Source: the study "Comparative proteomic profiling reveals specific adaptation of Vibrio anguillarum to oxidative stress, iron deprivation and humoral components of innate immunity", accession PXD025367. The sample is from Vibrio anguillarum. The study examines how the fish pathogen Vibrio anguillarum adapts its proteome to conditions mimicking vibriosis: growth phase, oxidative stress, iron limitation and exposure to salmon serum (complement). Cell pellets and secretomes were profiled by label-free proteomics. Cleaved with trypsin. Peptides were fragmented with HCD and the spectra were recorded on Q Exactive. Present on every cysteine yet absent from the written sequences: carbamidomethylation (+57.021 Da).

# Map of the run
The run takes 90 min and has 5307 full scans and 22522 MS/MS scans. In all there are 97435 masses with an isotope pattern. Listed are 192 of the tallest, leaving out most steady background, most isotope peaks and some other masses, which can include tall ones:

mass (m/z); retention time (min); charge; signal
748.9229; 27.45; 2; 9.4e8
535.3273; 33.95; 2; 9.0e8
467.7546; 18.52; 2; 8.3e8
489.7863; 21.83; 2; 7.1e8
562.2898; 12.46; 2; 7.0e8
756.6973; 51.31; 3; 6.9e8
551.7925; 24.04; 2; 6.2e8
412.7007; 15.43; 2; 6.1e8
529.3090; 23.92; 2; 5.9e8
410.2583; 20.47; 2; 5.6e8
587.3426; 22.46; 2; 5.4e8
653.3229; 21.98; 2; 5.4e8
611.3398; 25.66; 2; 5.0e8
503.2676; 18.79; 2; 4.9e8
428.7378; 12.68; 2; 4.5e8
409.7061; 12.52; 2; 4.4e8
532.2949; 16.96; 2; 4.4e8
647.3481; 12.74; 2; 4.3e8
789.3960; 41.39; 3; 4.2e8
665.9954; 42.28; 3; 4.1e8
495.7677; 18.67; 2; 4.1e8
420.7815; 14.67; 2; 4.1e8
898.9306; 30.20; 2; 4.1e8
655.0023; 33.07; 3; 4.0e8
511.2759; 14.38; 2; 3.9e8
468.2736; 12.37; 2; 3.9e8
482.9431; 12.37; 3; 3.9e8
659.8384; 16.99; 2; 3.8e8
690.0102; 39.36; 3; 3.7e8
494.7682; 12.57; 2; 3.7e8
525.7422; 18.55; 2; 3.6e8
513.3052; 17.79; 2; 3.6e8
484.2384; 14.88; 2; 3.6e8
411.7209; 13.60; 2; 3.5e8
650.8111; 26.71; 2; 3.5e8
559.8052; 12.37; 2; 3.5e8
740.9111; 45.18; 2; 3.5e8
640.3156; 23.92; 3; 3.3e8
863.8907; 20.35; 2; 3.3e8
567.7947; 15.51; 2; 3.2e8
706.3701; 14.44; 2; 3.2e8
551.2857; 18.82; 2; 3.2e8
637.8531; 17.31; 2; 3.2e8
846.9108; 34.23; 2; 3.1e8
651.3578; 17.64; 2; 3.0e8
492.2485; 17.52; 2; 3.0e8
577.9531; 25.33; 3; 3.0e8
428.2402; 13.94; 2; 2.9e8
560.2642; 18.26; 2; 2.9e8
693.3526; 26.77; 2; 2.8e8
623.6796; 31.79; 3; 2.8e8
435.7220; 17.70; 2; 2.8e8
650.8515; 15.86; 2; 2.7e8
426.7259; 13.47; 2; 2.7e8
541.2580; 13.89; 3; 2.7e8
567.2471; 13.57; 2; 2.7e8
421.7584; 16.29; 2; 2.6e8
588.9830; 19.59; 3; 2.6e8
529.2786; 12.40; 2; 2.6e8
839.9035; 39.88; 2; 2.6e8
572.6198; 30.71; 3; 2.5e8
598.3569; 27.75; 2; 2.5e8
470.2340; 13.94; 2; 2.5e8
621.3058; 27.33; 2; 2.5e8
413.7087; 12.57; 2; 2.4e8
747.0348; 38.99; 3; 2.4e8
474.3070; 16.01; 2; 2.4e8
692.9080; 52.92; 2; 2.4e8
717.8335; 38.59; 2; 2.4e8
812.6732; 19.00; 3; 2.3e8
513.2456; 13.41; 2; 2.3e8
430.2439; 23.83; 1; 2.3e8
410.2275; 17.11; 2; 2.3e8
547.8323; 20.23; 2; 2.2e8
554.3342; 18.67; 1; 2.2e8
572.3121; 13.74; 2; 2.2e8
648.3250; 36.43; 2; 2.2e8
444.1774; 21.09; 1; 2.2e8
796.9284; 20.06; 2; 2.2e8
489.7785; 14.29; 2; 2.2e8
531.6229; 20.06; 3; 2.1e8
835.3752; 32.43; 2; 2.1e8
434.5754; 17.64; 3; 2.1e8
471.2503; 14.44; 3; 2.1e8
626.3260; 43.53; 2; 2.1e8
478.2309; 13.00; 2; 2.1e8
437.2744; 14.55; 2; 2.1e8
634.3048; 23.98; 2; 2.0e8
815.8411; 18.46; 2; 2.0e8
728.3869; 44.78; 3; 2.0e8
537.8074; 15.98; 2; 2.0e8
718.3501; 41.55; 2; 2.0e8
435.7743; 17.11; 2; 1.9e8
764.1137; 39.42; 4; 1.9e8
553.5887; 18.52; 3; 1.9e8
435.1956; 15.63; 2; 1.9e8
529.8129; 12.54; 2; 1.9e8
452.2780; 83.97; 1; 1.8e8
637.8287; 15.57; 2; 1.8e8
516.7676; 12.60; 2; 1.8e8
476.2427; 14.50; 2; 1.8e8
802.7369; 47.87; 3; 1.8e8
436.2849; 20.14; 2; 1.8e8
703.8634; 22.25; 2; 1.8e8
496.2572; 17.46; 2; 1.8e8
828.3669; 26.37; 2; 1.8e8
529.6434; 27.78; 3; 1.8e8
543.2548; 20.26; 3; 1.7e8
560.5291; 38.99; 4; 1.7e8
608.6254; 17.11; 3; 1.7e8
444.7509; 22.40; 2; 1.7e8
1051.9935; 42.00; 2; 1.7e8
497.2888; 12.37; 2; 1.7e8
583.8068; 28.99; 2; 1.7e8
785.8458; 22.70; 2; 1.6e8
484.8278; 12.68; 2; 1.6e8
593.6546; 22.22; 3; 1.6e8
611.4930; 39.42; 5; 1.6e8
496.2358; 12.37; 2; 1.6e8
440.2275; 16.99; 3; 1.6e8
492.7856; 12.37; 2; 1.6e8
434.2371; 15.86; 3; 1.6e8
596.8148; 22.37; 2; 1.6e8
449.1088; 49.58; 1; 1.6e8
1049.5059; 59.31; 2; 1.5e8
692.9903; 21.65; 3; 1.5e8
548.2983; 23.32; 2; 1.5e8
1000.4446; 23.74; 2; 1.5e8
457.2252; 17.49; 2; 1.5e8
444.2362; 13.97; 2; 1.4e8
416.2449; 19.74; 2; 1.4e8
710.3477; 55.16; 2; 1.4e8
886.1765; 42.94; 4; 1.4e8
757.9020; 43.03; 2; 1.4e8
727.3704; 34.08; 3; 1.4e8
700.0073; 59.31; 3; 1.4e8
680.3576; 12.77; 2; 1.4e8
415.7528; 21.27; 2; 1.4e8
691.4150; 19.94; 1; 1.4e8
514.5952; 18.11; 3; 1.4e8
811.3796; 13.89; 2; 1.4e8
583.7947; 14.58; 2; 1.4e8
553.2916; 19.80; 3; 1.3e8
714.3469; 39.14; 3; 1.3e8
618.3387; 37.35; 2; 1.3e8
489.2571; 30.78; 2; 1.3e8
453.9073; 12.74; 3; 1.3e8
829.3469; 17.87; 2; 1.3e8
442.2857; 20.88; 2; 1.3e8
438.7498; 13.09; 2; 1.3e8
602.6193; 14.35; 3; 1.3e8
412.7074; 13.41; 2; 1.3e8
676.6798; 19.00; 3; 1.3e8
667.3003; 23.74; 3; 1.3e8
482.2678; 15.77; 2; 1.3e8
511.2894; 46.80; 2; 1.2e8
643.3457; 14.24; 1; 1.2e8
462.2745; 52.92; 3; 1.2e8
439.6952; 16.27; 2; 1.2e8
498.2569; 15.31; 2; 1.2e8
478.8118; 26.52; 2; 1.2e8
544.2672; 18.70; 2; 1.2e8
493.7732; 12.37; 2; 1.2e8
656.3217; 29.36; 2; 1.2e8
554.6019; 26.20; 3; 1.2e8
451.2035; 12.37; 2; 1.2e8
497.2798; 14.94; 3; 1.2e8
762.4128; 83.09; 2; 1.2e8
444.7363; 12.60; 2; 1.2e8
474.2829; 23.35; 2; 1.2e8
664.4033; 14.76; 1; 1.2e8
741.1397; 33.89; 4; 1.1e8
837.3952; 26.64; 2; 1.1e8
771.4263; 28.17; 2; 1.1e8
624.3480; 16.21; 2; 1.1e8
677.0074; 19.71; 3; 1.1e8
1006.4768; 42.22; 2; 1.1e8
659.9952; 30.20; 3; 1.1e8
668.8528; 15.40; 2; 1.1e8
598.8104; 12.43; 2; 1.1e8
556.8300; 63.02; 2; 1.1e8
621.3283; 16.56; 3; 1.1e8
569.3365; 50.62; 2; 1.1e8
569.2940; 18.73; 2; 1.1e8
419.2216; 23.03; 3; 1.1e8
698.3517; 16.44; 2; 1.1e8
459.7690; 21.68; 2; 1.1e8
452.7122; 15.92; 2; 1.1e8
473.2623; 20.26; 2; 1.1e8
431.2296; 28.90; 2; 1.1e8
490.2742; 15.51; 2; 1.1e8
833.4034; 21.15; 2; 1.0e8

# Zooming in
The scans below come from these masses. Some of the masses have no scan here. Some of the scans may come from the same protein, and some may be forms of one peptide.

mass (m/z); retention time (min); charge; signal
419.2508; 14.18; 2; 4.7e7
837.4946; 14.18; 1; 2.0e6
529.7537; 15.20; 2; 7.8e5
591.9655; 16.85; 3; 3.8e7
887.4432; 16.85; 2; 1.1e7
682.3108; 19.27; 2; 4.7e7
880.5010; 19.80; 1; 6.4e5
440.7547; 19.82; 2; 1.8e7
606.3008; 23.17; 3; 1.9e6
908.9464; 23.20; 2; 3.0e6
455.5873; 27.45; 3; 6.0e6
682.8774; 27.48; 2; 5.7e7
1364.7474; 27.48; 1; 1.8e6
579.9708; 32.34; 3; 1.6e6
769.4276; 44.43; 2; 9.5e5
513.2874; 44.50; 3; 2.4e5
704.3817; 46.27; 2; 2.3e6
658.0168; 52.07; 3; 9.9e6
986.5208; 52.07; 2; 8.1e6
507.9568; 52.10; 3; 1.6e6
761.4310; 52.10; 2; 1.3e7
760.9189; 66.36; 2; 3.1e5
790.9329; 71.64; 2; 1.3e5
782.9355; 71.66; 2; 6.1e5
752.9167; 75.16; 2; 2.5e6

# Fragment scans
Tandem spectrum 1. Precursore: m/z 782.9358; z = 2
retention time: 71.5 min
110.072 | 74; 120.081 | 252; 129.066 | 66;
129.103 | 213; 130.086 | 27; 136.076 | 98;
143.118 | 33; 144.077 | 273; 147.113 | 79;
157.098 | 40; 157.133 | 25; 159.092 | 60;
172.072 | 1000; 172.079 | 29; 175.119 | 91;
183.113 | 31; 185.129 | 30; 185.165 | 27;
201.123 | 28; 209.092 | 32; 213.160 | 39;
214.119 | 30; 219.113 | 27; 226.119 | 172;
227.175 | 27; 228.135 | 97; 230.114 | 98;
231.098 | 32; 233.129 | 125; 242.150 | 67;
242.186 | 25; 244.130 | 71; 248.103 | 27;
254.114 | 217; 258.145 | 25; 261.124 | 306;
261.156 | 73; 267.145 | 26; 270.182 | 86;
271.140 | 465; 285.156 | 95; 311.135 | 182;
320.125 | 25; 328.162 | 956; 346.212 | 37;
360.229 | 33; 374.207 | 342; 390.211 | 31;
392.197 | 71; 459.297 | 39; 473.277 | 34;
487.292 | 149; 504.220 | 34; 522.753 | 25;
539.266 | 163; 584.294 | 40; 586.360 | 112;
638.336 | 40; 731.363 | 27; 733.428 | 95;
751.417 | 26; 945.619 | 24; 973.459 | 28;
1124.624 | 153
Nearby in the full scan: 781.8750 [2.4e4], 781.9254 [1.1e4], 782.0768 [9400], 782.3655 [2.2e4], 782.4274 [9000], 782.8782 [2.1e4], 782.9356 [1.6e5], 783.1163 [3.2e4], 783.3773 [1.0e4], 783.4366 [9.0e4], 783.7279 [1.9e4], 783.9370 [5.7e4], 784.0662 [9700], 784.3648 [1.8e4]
Interpreted peaks:
- 147.11: y1 +K
- 261.16: y2 +N
- 392.20: y3 +M
- 539.27: y4 +F
- 638.34: y5 +V
- 751.42: y6 +I
- 1124.62: y9 +PYI
- 172.07: b1 +[Carbamyl]-Q
- 271.14: b2 +V
- 328.16: b3 +G
- 129.10: y1-H2O
- 130.09: y1-NH3
- 244.13: y2-NH3
- 254.11: b2-NH3
- 311.14: b3-NH3
- 144.08: a1
- 157.10: int(VG)
- 185.17: int(IV-CO)
- 213.16: int(IV)
- 227.18: int(II)
- 233.13: int(PY-CO)
- 261.12: int(PY)
- 270.18: int(VGI)
- 360.23: int(IVF)
- 374.21: int(IPY)
- 487.29: int(IPYI)
- 586.36: int(PYIIV)
- 733.43: int(PYIIVF)
- 120.08: imm F
- 136.08: imm Y
Possible identities:
- [Carbamyl]-QVGIPYIIVFMNK | 90%
From: Elongation factor Tu (tuf, A0A191W0Y9)

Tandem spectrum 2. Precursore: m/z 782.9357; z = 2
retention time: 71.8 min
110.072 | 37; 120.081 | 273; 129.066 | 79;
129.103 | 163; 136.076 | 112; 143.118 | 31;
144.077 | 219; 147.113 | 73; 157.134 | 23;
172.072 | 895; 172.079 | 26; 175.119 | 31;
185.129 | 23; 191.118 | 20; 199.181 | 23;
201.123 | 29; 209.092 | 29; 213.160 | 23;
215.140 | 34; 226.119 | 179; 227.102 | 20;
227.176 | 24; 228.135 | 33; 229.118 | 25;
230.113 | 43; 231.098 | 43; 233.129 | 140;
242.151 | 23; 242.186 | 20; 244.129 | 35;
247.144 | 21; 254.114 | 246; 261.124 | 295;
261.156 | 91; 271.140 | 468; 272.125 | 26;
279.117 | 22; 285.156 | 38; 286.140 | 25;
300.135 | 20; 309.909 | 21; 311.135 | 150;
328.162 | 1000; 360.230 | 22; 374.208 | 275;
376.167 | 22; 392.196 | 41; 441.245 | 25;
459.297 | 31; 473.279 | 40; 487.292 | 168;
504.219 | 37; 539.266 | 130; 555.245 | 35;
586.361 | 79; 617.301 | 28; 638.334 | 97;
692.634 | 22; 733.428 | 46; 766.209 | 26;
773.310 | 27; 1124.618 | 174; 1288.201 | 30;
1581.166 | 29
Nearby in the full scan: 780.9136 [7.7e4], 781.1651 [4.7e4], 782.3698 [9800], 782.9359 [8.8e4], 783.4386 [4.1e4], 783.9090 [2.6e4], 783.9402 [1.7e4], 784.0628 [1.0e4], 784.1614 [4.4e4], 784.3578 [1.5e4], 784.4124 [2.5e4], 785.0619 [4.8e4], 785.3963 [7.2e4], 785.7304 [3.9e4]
Same precursor as scan 1 and at about the same time. The peaks in common include that scan's b2, b3, y1, y2, y3, y4, y5 and y9.
Interpreted peaks:
- 147.11: y1 +K
- 261.16: y2 +N
- 392.20: y3 +M
- 539.27: y4 +F
- 638.33: y5 +V
- 1124.62: y9
- 172.07: b1 +[Carbamyl]-Q
- 271.14: b2 +V
- 328.16: b3 +G
- 441.25: b4 +I
- 129.10: y1-H2O
- 244.13: y2-NH3
- 254.11: b2-NH3
- 311.14: b3-NH3
- 144.08: a1
- 199.18: int(II-CO)
- 213.16: int(IV)
- 227.18: int(II)
- 233.13: int(PY-CO)
- 247.14: int(VF)
- 261.12: int(PY)
- 279.12: int(FM)
- 360.23: int(IVF)
- 374.21: int(IPY)
- 487.29: int(IPYI)
- 586.36: int(PYIIV)
- 733.43: int(PYIIVF)
- 120.08: imm F
- 136.08: imm Y
Possible identities:
- [Carbamyl]-QVGIPYIIVFMNK | 90%
From: Elongation factor Tu (tuf, A0A191W0Y9)

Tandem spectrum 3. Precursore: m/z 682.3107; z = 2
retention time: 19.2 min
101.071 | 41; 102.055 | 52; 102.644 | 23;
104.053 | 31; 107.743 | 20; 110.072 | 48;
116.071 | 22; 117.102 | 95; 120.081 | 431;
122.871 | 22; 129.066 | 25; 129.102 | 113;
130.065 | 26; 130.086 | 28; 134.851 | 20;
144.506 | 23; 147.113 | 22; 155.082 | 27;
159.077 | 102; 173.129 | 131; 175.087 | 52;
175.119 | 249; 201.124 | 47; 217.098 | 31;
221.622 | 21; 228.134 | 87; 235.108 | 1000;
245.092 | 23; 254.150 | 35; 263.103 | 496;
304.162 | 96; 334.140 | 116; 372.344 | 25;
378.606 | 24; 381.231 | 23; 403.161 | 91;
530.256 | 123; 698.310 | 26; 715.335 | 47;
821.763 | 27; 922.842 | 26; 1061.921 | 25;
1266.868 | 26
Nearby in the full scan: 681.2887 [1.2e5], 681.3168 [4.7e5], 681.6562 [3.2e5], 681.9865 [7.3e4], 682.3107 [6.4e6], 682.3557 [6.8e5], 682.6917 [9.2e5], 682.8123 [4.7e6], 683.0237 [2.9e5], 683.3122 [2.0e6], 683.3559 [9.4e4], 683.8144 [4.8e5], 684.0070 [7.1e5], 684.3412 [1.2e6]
Interpreted peaks:
- 175.12: y1 +R
- 304.16: y2 +E
- 530.26: y4 +PE
- 715.34: y6 +NA
- 263.10: b2 +DF
- 334.14: b3 +A
- 698.31: y6-NH3
- 245.09: b2-H2O
- 403.16: b4-H2O
- 235.11: a2
- 159.08: int(AS)
- 173.13: int(SI-CO)
- 201.12: int(SI)
- 102.06: imm E
- 120.08: imm F
Possible identities:
- DFASIDNAPEER | 80%
From: Elongation factor Tu (tuf, A0A191W0Y9), if the peptide is right

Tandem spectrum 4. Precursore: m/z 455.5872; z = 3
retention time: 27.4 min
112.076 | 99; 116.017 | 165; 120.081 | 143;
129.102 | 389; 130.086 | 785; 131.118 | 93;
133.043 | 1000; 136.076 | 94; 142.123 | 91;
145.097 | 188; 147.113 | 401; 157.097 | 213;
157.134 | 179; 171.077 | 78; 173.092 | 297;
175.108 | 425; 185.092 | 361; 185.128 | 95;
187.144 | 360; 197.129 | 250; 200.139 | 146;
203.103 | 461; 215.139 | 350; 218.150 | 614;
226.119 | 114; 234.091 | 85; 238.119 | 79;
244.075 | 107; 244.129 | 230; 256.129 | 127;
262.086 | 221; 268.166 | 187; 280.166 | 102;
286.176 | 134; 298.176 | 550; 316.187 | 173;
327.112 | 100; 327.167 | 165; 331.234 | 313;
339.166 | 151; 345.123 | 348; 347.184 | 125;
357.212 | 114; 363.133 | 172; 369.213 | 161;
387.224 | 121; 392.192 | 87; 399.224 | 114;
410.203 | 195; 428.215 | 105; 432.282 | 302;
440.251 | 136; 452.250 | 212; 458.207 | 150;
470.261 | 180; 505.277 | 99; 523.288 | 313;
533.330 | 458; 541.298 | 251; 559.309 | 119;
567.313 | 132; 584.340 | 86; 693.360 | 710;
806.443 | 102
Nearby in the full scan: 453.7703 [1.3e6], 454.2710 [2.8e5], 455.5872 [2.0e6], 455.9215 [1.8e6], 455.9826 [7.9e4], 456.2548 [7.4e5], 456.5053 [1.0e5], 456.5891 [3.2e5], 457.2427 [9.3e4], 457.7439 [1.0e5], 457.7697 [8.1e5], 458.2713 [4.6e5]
Interpreted peaks:
- 147.11: y1 +K
- 218.15: y2 +A
- 331.23: y3 +L
- 432.28: y4 +T
- 533.33: y5 +T
- 693.36: y6 +C
- 347.18: y6^2
- 806.44: y7 +I
- 203.10: b2 +TT
- 316.19: b3 +L
- 559.31: b6 +TAA
- 129.10: y1-H2O
- 130.09: y1-NH3
- 200.14: y2-H2O
- 185.09: b2-H2O
- 298.18: b3-H2O
- 399.22: b4-H2O
- 470.26: b5-H2O
- 541.30: b6-H2O
- 175.11: a2
- 145.10: int(TA-CO)
- 157.13: int(AI-CO)
- 173.09: int(TA)
- 185.13: int(AI)
- 187.14: int(TL-CO)
- 197.13: int(TL-H2O)
- 215.14: int(TL)
- 226.12: int(TAA-H2O)
- 234.09: int(CT-CO)
- 244.08: int(CT-H2O)
- 244.13: int(TAA)
- 262.09: int(CT)
- 268.17: int(LTA-H2O)
- 286.18: int(LTA)
- 345.12: int(CTT-H2O)
- 357.21: int(LTAA)
- 363.13: int(CTT)
- 387.22: int(TLTA)
- 133.04: imm C(cam)
Possible identities:
- TTLTAAICTTLAK | 99%
From: Elongation factor Tu (tuf, A0A191W0Y9)

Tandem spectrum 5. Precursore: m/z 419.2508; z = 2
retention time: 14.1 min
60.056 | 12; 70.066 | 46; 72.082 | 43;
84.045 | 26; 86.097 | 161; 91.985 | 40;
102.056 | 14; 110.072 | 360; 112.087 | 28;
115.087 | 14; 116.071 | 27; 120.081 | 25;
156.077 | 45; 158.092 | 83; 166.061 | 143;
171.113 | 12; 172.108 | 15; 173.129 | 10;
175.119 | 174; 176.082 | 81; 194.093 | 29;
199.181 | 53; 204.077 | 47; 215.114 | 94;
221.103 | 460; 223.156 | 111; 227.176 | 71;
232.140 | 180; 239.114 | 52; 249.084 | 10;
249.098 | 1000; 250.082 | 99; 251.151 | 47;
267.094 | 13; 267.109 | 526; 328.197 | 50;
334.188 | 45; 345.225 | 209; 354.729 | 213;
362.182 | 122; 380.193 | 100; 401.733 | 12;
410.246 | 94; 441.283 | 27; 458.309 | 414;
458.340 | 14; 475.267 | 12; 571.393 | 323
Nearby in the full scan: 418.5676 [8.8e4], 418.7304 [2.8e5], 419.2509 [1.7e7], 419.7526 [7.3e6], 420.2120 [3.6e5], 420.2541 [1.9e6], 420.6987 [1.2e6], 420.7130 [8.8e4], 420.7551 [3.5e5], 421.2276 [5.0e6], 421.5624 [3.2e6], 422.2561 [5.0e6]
Interpreted peaks:
- 175.12: y1 +R
- 232.14: y2 +G
- 345.23: y3 +L
- 458.31: y4 +L
- 571.39: y5 +I
- 354.73: y6^2 +H
- 267.11: b2 +EH
- 380.19: b3 +I
- 158.09: y1-NH3
- 215.11: y2-NH3
- 328.20: y3-NH3
- 441.28: y4-NH3
- 249.10: b2-H2O
- 362.18: b3-H2O
- 475.27: b4-H2O
- 102.06: a1
- 239.11: a2
- 410.25: precursor-H2O^2
- 171.11: int(LG)
- 199.18: int(IL-CO)
- 223.16: int(HI-CO)
- 227.18: int(IL)
- 251.15: int(HI)
- 84.05: imm E-H2O
- 86.10: imm L/I
- 110.07: imm H
- 112.09: imm R-NH3
Possible identities:
- EHILLGR | 99%
From: Elongation factor Tu (tuf, A0A191W0Y9)

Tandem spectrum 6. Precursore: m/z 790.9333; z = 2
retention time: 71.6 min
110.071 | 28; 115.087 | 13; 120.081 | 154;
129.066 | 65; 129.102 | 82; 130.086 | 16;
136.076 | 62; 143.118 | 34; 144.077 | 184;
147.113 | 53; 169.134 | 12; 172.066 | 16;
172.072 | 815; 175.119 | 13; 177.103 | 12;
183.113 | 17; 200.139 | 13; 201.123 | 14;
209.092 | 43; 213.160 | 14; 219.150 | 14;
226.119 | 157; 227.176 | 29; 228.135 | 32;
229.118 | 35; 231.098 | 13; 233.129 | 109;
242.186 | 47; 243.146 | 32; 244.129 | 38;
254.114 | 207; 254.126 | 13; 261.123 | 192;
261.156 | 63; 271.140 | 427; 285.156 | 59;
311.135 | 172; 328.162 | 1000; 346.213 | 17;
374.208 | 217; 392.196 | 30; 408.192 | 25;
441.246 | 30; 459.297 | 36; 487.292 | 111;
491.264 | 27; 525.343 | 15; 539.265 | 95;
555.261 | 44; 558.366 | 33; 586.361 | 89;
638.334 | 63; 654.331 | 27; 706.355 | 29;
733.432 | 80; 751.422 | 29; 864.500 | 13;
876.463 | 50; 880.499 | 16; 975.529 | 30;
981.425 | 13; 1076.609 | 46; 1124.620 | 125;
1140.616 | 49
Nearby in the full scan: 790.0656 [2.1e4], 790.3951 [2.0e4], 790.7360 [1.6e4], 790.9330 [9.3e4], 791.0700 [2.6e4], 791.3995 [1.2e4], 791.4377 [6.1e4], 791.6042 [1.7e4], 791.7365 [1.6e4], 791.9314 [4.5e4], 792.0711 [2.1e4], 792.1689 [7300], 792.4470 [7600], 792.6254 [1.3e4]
Against scan 1, the neutral mass is about 16.00 Da heavier. Recurring here: that scan's b1, b2, b3, y1 and y2. Shifted by that mass: scan 1's y3 to 408.19, y4 to 555.26, y5 to 654.33, y9 to 1140.62.
Interpreted peaks:
- 147.11: y1 +K
- 261.16: y2 +N
- 408.19: y3 +M[Oxidation]
- 555.26: y4 +F
- 654.33: y5 +V
- 880.50: y7 +II
- 1140.62: y9 +PY
- 172.07: b1 +[Carbamyl]-Q
- 271.14: b2 +V
- 328.16: b3 +G
- 441.25: b4 +I
- 129.10: y1-H2O
- 130.09: y1-NH3
- 244.13: y2-NH3
- 491.26: y4-CH4SO
- 1076.61: y9-CH4SO
- 254.11: b2-NH3
- 311.14: b3-NH3
- 144.08: a1
- 243.15: a2
- 213.16: int(IV)
- 227.18: int(II)
- 233.13: int(PY-CO)
- 261.12: int(PY)
- 374.21: int(IPY)
- 487.29: int(IPYI)
- 586.36: int(PYIIV)
- 733.43: int(PYIIVF)
- 120.08: imm F
- 136.08: imm Y
Possible identities:
- [Carbamyl]-QVGIPYIIVFM[Oxidation]NK | 75%
- [Carbamyl]-QVGIP[Oxidation]YIIVFMNK | 15%
The peaks do not settle the modification site.
From: Elongation factor Tu (tuf, A0A191W0Y9)

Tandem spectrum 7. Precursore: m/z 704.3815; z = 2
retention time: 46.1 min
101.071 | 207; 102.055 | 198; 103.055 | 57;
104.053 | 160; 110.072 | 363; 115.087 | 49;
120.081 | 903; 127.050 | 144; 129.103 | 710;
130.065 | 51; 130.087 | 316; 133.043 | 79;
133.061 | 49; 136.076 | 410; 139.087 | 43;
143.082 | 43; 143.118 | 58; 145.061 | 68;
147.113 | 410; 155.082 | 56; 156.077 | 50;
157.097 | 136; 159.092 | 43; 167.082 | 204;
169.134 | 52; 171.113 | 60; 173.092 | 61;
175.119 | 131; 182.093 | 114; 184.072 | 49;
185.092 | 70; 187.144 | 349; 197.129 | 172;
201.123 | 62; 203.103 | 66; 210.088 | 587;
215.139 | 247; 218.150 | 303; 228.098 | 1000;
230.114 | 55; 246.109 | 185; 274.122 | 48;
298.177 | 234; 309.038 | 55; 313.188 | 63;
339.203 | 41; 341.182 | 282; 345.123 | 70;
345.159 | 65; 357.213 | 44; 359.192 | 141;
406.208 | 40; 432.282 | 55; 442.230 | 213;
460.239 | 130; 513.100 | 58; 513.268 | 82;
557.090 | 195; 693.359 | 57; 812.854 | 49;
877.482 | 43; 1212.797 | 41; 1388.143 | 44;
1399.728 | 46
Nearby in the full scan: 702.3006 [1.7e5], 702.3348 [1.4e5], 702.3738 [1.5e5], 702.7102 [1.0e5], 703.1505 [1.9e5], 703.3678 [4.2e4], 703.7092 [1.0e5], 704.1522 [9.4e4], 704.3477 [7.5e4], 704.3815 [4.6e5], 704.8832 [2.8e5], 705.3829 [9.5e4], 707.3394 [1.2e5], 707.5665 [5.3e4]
Compared with scan 4, this peptide measures about 43.01 Da heavier. Recurring here: scan 4's y1, y2, y4 and y6. Moved by the same mass: scan 4's b2 to 246.11, b3 to 359.19.
Interpreted peaks:
- 147.11: y1 +K
- 218.15: y2 +A
- 432.28: y4 +TL
- 693.36: y6 +CT
- 877.48: y8 +AI
- 145.06: b1 +[Carbamyl]-T
- 246.11: b2 +T
- 359.19: b3 +L
- 460.24: b4 +T
- 129.10: y1-H2O
- 130.09: y1-NH3
- 201.12: y2-NH3
- 228.10: b2-H2O
- 341.18: b3-H2O
- 442.23: b4-H2O
- 513.27: b5-H2O
- 345.16: int(AIC)
- 357.21: int(LTAA)
- 133.04: imm C(cam)
Possible identities:
- [Carbamyl]-TTLTAAICTTLAK | 90%
From: Elongation factor Tu (tuf, A0A191W0Y9)

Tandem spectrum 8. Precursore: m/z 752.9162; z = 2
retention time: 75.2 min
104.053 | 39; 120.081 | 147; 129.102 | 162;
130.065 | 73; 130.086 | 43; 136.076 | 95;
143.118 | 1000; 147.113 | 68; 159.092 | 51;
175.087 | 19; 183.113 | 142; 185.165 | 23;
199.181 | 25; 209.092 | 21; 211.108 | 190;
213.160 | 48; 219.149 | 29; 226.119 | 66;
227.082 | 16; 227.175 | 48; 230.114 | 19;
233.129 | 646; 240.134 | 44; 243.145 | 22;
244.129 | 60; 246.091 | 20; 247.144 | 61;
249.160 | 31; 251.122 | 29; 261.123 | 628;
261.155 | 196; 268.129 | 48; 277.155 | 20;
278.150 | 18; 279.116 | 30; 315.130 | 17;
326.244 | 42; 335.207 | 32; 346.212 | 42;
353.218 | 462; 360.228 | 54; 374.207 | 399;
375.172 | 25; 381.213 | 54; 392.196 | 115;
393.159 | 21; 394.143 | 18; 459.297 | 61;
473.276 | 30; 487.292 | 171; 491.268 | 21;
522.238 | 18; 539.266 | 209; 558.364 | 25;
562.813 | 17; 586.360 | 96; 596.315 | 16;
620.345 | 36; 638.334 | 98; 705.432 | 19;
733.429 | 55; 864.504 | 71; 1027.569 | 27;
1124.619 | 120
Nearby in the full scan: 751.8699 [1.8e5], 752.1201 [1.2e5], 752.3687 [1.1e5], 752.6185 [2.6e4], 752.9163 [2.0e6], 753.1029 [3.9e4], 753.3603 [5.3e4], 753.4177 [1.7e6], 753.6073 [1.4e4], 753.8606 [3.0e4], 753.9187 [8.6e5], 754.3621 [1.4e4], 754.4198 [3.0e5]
Relative to scan 2, this peptide measures about 60.04 Da lighter. The peaks in common include scan 2's y1, y2, y3, y4, y5 and y9. Moved by the same mass: that scan's b2 to 211.11, b3 to 268.13, b4 to 381.21.
Interpreted peaks:
- 147.11: y1 +K
- 261.16: y2 +N
- 392.20: y3 +M
- 539.27: y4 +F
- 638.33: y5 +V
- 864.50: y7 +II
- 1027.57: y8 +Y
- 1124.62: y9 +P
- 562.81: y9^2
- 211.11: b2 +[Gln->pyro-Glu]-QV
- 268.13: b3 +G
- 381.21: b4 +I
- 129.10: y1-H2O
- 130.09: y1-NH3
- 243.15: y2-H2O
- 244.13: y2-NH3
- 375.17: y3-NH3
- 522.24: y4-NH3
- 183.11: a2
- 240.13: a3
- 353.22: a4
- 326.24: int(IIV)
- 360.23: int(IVF)
- 374.21: int(IPY)
- 393.16: int(FMN)
- 487.29: int(IPYI)
- 491.27: int(IVFM)
- 586.36: int(PYIIV)
- 733.43: int(PYIIVF)
- 104.05: imm M
- 120.08: imm F
- 136.08: imm Y
Possible identities:
- [Gln->pyro-Glu]-QVGIPYIIVFMNK | 99%
From: Elongation factor Tu (tuf, A0A191W0Y9)

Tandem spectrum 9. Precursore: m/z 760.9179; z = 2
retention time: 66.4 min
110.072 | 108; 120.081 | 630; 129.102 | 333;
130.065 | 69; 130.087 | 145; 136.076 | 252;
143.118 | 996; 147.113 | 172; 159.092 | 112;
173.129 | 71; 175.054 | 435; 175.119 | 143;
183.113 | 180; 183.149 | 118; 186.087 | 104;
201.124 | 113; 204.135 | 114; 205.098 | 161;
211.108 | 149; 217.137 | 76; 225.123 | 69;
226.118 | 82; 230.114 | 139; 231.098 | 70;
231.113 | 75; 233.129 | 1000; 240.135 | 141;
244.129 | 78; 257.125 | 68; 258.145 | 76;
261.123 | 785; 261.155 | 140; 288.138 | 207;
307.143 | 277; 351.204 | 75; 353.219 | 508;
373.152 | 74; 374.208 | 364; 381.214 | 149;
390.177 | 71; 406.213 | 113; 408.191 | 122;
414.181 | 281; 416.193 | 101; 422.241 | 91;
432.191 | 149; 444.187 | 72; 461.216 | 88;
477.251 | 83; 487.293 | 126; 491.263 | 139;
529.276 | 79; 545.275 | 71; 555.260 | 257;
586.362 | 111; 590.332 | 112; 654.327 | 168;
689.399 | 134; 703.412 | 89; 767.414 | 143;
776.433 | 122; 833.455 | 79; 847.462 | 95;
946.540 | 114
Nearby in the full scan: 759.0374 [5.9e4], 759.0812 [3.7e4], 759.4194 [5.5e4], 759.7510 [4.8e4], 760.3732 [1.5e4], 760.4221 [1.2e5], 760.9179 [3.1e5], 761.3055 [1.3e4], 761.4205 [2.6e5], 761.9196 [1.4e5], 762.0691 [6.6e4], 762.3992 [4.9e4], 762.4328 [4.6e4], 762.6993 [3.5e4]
Relative to scan 8, the neutral mass is about 16.00 Da heavier. Shared peaks include scan 8's b2, b4, y1 and y2. Shifted by that mass: that scan's y3 to 408.19, y4 to 555.26, y5 to 654.33.
Interpreted peaks:
- 147.11: y1 +K
- 261.16: y2 +N
- 408.19: y3 +M[Oxidation]
- 555.26: y4 +F
- 654.33: y5 +V
- 767.41: y6 +I
- 211.11: b2 +[Gln->pyro-Glu]-QV
- 381.21: b4 +GI
- 129.10: y1-H2O
- 130.09: y1-NH3
- 244.13: y2-NH3
- 491.26: y4-CH4SO
- 703.41: y6-CH4SO
- 183.11: a2
- 240.14: a3
- 353.22: a4
- 374.21: int(IPY)
- 487.29: int(IPYI)
- 586.36: int(PYIIV)
- 120.08: imm F
- 136.08: imm Y
Possible identities:
- [Gln->pyro-Glu]-QVGIPYIIVFM[Oxidation]NK | 95%
From: Elongation factor Tu (tuf, A0A191W0Y9)
Likely also present: FGANAILGVSLAVCK, 2+, precursor 760.42. Ions: b2 205.10, y2 307.14, b4 390.18, y3 406.21, b5 461.22, y4 477.25, y5 590.33, y7 776.43, y8 833.46, y9 946.54

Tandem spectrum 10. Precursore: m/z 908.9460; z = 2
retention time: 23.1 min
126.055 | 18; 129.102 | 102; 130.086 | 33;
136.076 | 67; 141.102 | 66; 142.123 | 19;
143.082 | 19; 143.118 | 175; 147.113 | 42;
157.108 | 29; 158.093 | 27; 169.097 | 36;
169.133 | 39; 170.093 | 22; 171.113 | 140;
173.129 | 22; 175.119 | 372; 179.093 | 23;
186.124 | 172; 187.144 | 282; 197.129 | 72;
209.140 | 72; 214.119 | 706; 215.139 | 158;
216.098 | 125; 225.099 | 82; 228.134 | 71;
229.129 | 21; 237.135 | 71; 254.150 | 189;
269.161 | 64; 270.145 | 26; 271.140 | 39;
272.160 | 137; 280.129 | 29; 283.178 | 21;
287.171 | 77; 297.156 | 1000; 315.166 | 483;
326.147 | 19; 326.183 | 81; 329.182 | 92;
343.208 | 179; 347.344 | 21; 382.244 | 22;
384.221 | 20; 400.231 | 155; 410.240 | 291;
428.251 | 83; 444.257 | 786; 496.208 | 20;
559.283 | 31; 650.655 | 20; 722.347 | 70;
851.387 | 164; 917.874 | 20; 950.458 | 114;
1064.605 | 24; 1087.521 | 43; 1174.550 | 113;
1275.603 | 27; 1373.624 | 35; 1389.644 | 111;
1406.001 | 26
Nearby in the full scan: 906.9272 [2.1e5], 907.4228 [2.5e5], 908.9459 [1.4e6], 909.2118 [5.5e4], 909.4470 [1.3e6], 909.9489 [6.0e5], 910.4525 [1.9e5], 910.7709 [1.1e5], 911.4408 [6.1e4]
Interpreted peaks:
- 175.12: y1 +R
- 343.21: y3 +PA
- 444.26: y4 +T
- 559.28: y5 +D
- 722.35: y6 +Y
- 851.39: y7 +E
- 950.46: y8 +V
- 1087.52: y9 +H
- 1174.55: y10 +S
- 1275.60: y11 +T
- 1389.64: y12 +N
- 214.12: b2 +[Carbamyl]-GI
- 315.17: b3 +T
- 428.25: b4 +I
- 1373.62: b12
- 157.11: y1-H2O
- 158.09: y1-NH3
- 229.13: y2-NH3
- 326.18: y3-NH3
- 297.16: b3-H2O
- 410.24: b4-H2O
- 186.12: a2
- 287.17: a3
- 141.10: int(PA-CO)
- 169.10: int(PA)
- 187.14: int(IT-CO)
- 197.13: int(IT-H2O)
- 209.14: int(HV-CO)
- 215.14: int(IT)
- 216.10: int(NT)
- 225.10: int(SH)
- 228.13: int(IN)
- 237.14: int(HV)
- 270.15: int(TPA)
- 326.15: int(TSH)
- 329.18: int(TIN)
- 136.08: imm Y
Possible identities:
- [Carbamyl]-GITINTSHVEYDTPAR | 90%
From: Elongation factor Tu (tuf, A0A191W0Y9)

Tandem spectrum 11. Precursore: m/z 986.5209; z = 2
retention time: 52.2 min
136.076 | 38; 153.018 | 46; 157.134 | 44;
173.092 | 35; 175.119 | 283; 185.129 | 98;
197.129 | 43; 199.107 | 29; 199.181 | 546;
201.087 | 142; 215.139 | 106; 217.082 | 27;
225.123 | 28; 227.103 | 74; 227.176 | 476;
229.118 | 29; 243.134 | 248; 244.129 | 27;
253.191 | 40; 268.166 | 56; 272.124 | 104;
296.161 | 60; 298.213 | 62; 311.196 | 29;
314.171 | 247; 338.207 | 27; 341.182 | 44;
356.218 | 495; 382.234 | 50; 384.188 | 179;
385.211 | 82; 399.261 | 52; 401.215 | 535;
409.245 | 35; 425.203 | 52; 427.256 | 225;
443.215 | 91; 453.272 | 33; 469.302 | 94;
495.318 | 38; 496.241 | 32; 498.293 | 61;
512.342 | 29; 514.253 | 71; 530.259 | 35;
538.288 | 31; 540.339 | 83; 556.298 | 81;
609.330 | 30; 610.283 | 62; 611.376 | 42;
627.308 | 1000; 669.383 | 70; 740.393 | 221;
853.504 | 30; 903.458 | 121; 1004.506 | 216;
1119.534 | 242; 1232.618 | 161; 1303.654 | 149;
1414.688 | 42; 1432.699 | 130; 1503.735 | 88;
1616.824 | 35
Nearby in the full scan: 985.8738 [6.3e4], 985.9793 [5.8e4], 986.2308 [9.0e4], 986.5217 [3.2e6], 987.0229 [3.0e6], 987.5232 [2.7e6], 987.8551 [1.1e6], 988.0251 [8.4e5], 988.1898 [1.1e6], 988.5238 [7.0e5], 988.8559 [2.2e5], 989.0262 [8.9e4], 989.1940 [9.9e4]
Interpreted peaks:
- 175.12: y1 +R
- 401.22: y3 +PE
- 530.26: y4 +E
- 627.31: y5 +P
- 740.39: y6 +I
- 903.46: y7 +Y
- 1004.51: y8 +T
- 1119.53: y9 +D
- 1303.65: y11 +AL
- 1432.70: y12 +E
- 1503.74: y13 +A
- 1616.82: y14 +L
- 227.18: b2 +II
- 356.22: b3 +E
- 469.30: b4 +L
- 540.34: b5 +A
- 669.38: b6 +E
- 853.50: b8 +AL
- 384.19: y3-NH3
- 610.28: y5-NH3
- 1414.69: y12-H2O
- 338.21: b3-H2O
- 199.18: a2
- 512.34: a5
- 157.13: int(LA-CO)
- 173.09: int(AE-CO)
- 185.13: int(LA)
- 199.11: int(PE-CO)
- 201.09: int(AE)
- 215.14: int(IE-CO)
- 217.08: int(DT)
- 225.12: int(IE-H2O)
- 227.10: int(PE)
- 229.12: int(LD)
- 243.13: int(IE)
- 272.12: int(AEA)
- 296.16: int(ELA-H2O)
- 314.17: int(ELA)
- 385.21: int(LAEA)
- 427.26: int(IELA)
- 443.22: int(ELAE)
- 136.08: imm Y
Possible identities:
- IIELAEALDTYIPEPER | 99%
From: Elongation factor Tu (tuf, A0A191W0Y9)

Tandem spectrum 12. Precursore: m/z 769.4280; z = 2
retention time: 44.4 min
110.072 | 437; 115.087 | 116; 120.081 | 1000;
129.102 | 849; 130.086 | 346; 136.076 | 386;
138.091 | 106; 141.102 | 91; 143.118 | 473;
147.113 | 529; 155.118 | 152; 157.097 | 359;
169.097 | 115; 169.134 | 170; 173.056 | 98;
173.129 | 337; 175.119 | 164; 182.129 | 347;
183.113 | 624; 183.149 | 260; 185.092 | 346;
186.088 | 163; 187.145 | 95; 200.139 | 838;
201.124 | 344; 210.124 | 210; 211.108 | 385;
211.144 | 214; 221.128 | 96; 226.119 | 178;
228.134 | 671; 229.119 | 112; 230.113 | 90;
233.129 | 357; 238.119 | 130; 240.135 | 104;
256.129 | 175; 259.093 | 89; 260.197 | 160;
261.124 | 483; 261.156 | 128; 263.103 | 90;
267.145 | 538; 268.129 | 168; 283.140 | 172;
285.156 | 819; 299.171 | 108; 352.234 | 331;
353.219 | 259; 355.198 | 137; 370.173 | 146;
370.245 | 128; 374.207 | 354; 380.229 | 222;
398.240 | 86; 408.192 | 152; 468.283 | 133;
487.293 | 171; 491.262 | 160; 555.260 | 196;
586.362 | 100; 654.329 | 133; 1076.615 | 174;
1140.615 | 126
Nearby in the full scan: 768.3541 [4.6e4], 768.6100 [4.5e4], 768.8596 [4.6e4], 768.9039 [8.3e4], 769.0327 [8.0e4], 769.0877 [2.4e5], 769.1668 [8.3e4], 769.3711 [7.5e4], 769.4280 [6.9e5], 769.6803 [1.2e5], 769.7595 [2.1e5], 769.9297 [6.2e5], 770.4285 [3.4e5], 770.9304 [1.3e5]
Against scan 9, the neutral mass is about 17.02 Da heavier. Shared peaks include scan 9's y1, y2, y3, y4 and y5. Moved by the same mass: scan 9's b2 to 228.13, b4 to 398.24.
Interpreted peaks:
- 147.11: y1 +K
- 261.16: y2 +N
- 408.19: y3 +M[Oxidation]
- 555.26: y4 +F
- 654.33: y5 +V
- 1140.62: y9
- 228.13: b2 +QV
- 285.16: b3 +G
- 398.24: b4 +I
- 129.10: y1-H2O
- 130.09: y1-NH3
- 491.26: y4-CH4SO
- 1076.62: y9-CH4SO
- 210.12: b2-H2O
- 211.11: b2-NH3
- 267.15: b3-H2O
- 268.13: b3-NH3
- 380.23: b4-H2O
- 200.14: a2
- 370.25: a4
- 157.10: int(VG)
- 183.15: int(IP-CO)
- 211.14: int(IP)
- 233.13: int(PY-CO)
- 261.12: int(PY)
- 374.21: int(IPY)
- 487.29: int(IPYI)
- 586.36: int(PYIIV)
- 120.08: imm F
- 136.08: imm Y
Possible identities:
- QVGIPYIIVFM[Oxidation]NK | 99%
From: Elongation factor Tu (tuf, A0A191W0Y9)

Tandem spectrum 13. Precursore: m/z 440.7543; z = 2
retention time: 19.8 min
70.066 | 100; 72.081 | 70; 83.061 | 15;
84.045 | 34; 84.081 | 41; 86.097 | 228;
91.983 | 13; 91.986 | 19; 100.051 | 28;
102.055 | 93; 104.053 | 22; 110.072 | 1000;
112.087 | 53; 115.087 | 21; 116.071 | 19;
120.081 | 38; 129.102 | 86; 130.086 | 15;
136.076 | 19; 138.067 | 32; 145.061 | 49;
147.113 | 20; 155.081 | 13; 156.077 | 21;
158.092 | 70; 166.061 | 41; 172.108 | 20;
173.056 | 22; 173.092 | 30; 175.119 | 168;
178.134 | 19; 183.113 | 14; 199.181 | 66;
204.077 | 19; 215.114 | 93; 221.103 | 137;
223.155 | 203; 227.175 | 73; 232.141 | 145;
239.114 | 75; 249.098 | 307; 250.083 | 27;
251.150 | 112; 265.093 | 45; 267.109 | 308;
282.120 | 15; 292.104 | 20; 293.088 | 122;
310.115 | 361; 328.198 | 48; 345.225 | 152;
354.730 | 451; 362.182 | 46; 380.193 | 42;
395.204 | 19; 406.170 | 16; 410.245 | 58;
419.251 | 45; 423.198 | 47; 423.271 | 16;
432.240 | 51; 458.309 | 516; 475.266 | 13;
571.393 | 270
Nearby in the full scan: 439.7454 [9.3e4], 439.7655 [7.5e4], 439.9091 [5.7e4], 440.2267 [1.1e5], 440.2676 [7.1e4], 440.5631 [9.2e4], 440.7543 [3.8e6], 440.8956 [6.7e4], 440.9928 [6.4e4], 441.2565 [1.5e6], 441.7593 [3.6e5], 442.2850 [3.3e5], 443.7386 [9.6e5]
Relative to scan 5, the neutral mass is about 43.01 Da heavier. Shared peaks include that scan's y1, y2, y3, y4, y5 and y6^2. Shifted by that mass: that scan's b2 to 310.12, b3 to 423.20.
Interpreted peaks:
- 175.12: y1 +R
- 232.14: y2 +G
- 345.23: y3 +L
- 458.31: y4 +L
- 571.39: y5 +I
- 354.73: y6^2 +H
- 173.06: b1 +[Carbamyl]-E
- 310.12: b2 +H
- 423.20: b3 +I
- 158.09: y1-NH3
- 215.11: y2-NH3
- 328.20: y3-NH3
- 292.10: b2-H2O
- 145.06: a1
- 282.12: a2
- 395.20: a3
- 432.24: precursor-NH3^2
- 199.18: int(IL-CO)
- 223.16: int(HI-CO)
- 227.18: int(IL)
- 251.15: int(HI)
- 84.05: imm E-H2O
- 86.10: imm L/I
- 102.06: imm E
- 110.07: imm H
- 112.09: imm R-NH3
Possible identities:
- [Carbamyl]-EHILLGR | 90%
From: Elongation factor Tu (tuf, A0A191W0Y9)

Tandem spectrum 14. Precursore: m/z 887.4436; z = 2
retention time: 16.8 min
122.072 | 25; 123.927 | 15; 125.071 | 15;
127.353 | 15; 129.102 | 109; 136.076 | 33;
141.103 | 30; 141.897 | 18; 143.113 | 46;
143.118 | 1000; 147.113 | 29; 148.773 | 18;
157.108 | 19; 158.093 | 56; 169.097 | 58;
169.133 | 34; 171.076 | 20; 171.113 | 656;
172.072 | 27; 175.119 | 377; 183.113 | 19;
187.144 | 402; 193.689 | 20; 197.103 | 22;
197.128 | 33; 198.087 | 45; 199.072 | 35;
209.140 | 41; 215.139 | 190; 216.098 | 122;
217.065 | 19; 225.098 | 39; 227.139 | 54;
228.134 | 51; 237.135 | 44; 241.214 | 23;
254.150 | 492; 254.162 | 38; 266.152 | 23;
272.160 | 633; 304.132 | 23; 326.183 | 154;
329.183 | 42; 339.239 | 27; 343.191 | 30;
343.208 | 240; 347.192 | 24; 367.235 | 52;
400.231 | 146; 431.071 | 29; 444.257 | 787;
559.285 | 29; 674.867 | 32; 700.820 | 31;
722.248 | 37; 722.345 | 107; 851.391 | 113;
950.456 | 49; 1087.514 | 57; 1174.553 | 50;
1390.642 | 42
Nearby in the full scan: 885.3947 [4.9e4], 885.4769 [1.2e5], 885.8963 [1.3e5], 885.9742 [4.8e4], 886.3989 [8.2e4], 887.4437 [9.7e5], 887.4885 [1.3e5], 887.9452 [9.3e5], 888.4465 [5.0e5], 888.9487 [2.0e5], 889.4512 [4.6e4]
Relative to scan 10, the neutral mass is about 43.00 Da lighter. The peaks in common include that scan's y3, y4, y5, y6, y7, y8, y9 and y10. Shifted by that mass: scan 10's b2 to 171.11, b3 to 272.16.
Interpreted peaks:
- 175.12: y1 +R
- 343.21: y3 +PA
- 444.26: y4 +T
- 559.29: y5 +D
- 722.35: y6 +Y
- 851.39: y7 +E
- 950.46: y8 +V
- 1087.51: y9 +H
- 1174.55: y10 +S
- 171.11: b2 +GI
- 272.16: b3 +T
- 157.11: y1-H2O
- 158.09: y1-NH3
- 326.18: y3-NH3
- 254.15: b3-H2O
- 367.24: b4-H2O
- 143.12: a2
- 141.10: int(PA-CO)
- 169.10: int(PA)
- 187.14: int(IT-CO)
- 197.10: int(SH-CO)
- 197.13: int(IT-H2O)
- 198.09: int(NT-H2O)
- 209.14: int(HV-CO)
- 215.14: int(IT)
- 216.10: int(NT)
- 225.10: int(SH)
- 228.13: int(IN)
- 237.14: int(HV)
- 329.18: int(TIN)
- 136.08: imm Y
Possible identities:
- GITINTSHVEYDTPAR | 99%
From: Elongation factor Tu (tuf, A0A191W0Y9)

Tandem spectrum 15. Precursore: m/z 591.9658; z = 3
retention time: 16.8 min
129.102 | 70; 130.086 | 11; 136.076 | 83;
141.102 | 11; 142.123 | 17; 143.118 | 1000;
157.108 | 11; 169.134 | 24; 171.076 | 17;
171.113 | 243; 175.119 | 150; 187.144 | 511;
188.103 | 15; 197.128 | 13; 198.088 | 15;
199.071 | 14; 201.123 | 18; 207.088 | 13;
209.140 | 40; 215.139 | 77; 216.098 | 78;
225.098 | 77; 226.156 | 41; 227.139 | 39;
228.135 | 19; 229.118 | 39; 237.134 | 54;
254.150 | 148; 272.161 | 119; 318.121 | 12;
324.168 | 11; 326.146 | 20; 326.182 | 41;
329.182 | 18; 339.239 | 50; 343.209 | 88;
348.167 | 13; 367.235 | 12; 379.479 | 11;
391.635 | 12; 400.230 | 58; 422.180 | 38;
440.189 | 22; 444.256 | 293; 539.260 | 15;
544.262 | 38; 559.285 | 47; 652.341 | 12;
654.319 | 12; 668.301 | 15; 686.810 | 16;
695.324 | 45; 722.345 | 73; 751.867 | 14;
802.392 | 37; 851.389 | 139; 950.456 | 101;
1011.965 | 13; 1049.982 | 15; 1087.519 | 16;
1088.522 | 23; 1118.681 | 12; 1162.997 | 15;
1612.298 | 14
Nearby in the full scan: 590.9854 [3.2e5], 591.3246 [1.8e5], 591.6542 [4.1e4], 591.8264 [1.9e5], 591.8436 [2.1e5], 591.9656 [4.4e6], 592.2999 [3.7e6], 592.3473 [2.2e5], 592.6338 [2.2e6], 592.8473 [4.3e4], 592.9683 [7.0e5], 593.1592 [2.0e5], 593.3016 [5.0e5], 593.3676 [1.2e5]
The same neutral mass as scan 14, in a different charge state and at about the same time. Recurring here: scan 14's y1, y3, y4, y5, y6, y7, y8 and y9.
Interpreted peaks:
- 175.12: y1 +R
- 343.21: y3 +PA
- 444.26: y4 +T
- 559.29: y5 +D
- 722.35: y6 +Y
- 851.39: y7 +E
- 950.46: y8 +V
- 1087.52: y9 +H
- 544.26: y9^2
- 695.32: y12^2 +NTS
- 751.87: y13^2 +I
- 802.39: y14^2 +T
- 171.11: b2 +GI
- 272.16: b3 +T
- 157.11: y1-H2O
- 326.18: y3-NH3
- 686.81: y12-NH3^2
- 254.15: b3-H2O
- 367.24: b4-H2O
- 143.12: a2
- 187.14: int(IT-CO)
- 188.10: int(NT-CO)
- 197.13: int(IT-H2O)
- 198.09: int(NT-H2O)
- 201.12: int(VE-CO)
- 207.09: int(SH-H2O)
- 209.14: int(HV-CO)
- 215.14: int(IT)
- 216.10: int(NT)
- 225.10: int(SH)
- 228.14: int(IN)
- 229.12: int(VE)
- 237.13: int(HV)
- 324.17: int(SHV)
- 326.15: int(TSH)
- 329.18: int(TIN)
- 440.19: int(NTSH)
- 136.08: imm Y
Possible identities:
- GITINTSHVEYDTPAR | 99%
From: Elongation factor Tu (tuf, A0A191W0Y9)

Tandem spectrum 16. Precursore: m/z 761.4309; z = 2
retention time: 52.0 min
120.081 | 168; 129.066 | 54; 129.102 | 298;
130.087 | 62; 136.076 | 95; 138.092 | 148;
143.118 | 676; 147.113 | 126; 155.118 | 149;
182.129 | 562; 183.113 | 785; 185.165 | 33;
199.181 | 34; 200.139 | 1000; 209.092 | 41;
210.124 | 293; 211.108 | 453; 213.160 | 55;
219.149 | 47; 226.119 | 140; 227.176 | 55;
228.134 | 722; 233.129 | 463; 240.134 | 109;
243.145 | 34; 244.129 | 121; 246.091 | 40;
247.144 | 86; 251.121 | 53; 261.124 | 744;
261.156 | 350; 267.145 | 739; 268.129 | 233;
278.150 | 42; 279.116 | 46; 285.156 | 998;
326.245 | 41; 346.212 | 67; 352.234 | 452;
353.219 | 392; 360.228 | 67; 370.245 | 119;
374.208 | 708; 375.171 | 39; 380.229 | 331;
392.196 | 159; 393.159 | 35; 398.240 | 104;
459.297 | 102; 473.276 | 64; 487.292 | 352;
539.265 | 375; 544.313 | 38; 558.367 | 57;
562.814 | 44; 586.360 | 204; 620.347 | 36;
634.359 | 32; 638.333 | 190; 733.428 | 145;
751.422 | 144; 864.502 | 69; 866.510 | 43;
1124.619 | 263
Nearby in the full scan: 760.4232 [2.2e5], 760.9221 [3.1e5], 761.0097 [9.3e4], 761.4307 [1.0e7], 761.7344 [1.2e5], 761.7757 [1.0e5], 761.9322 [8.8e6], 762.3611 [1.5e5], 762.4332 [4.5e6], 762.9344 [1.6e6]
Compared with scan 12, this peptide measures about 15.99 Da lighter. Recurring here: scan 12's b2, b3, b4, y1 and y2. Shifted by that mass: scan 12's y3 to 392.20, y4 to 539.27, y5 to 638.33, y9 to 1124.62.
Interpreted peaks:
- 147.11: y1 +K
- 261.16: y2 +N
- 392.20: y3 +M
- 539.27: y4 +F
- 638.33: y5 +V
- 751.42: y6 +I
- 864.50: y7 +I
- 1124.62: y9 +PY
- 562.81: y9^2
- 228.13: b2 +QV
- 285.16: b3 +G
- 398.24: b4 +I
- 129.10: y1-H2O
- 130.09: y1-NH3
- 243.15: y2-H2O
- 244.13: y2-NH3
- 375.17: y3-NH3
- 210.12: b2-H2O
- 211.11: b2-NH3
- 267.15: b3-H2O
- 268.13: b3-NH3
- 380.23: b4-H2O
- 866.51: b8-H2O
- 200.14: a2
- 370.25: a4
- 185.17: int(IV-CO)
- 199.18: int(II-CO)
- 213.16: int(IV)
- 219.15: int(VF-CO)
- 227.18: int(II)
- 233.13: int(PY-CO)
- 246.09: int(MN)
- 247.14: int(VF)
- 251.12: int(FM-CO)
- 261.12: int(PY)
- 279.12: int(FM)
- 326.25: int(IIV)
- 360.23: int(IVF)
- 374.21: int(IPY)
- 393.16: int(FMN)
- 487.29: int(IPYI)
- 586.36: int(PYIIV)
- 733.43: int(PYIIVF)
- 120.08: imm F
- 136.08: imm Y
Possible identities:
- QVGIPYIIVFMNK | 99%
From: Elongation factor Tu (tuf, A0A191W0Y9)

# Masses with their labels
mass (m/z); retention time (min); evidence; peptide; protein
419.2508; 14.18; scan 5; EHILLGR; tuf
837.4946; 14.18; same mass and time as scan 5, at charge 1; EHILLGR; tuf
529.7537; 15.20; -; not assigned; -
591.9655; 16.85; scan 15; GITINTSHVEYDTPAR; tuf
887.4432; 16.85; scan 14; GITINTSHVEYDTPAR; tuf
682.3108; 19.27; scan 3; DFASIDNAPEER (uncertain); tuf, if the peptide is right
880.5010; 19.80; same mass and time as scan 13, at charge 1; [Carbamyl]-EHILLGR; tuf
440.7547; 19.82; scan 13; [Carbamyl]-EHILLGR; tuf
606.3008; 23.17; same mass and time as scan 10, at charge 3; [Carbamyl]-GITINTSHVEYDTPAR; tuf
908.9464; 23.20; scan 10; [Carbamyl]-GITINTSHVEYDTPAR; tuf
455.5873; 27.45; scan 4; TTLTAAICTTLAK; tuf
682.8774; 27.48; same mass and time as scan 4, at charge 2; TTLTAAICTTLAK; tuf
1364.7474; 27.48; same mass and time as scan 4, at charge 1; TTLTAAICTTLAK; tuf
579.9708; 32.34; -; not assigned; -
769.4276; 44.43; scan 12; QVGIPYIIVFM[Oxidation]NK; tuf
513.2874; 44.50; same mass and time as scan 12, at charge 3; QVGIPYIIVFM[Oxidation]NK; tuf
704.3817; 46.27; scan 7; [Carbamyl]-TTLTAAICTTLAK; tuf
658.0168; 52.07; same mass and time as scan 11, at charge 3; IIELAEALDTYIPEPER; tuf
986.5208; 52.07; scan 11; IIELAEALDTYIPEPER; tuf
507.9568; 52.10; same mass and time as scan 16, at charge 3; QVGIPYIIVFMNK; tuf
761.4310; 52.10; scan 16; QVGIPYIIVFMNK; tuf
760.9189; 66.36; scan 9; [Gln->pyro-Glu]-QVGIPYIIVFM[Oxidation]NK; tuf
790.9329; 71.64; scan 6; [Carbamyl]-QVGIPYIIVFM[Oxidation]NK (site uncertain); tuf
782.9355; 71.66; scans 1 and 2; [Carbamyl]-QVGIPYIIVFMNK; tuf
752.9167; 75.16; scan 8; [Gln->pyro-Glu]-QVGIPYIIVFMNK; tuf

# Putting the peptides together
- Scans 1, 2, 4, 5, 6, 7, 8, 9, 10, 11, 12, 13, 14, 15 and 16: 5 peptides of Elongation factor Tu (tuf, A0A191W0Y9). These scans cover residues 26-38, 60-75, 118-137 and 189-205 of its 394 residues. Scan 3 may belong here too.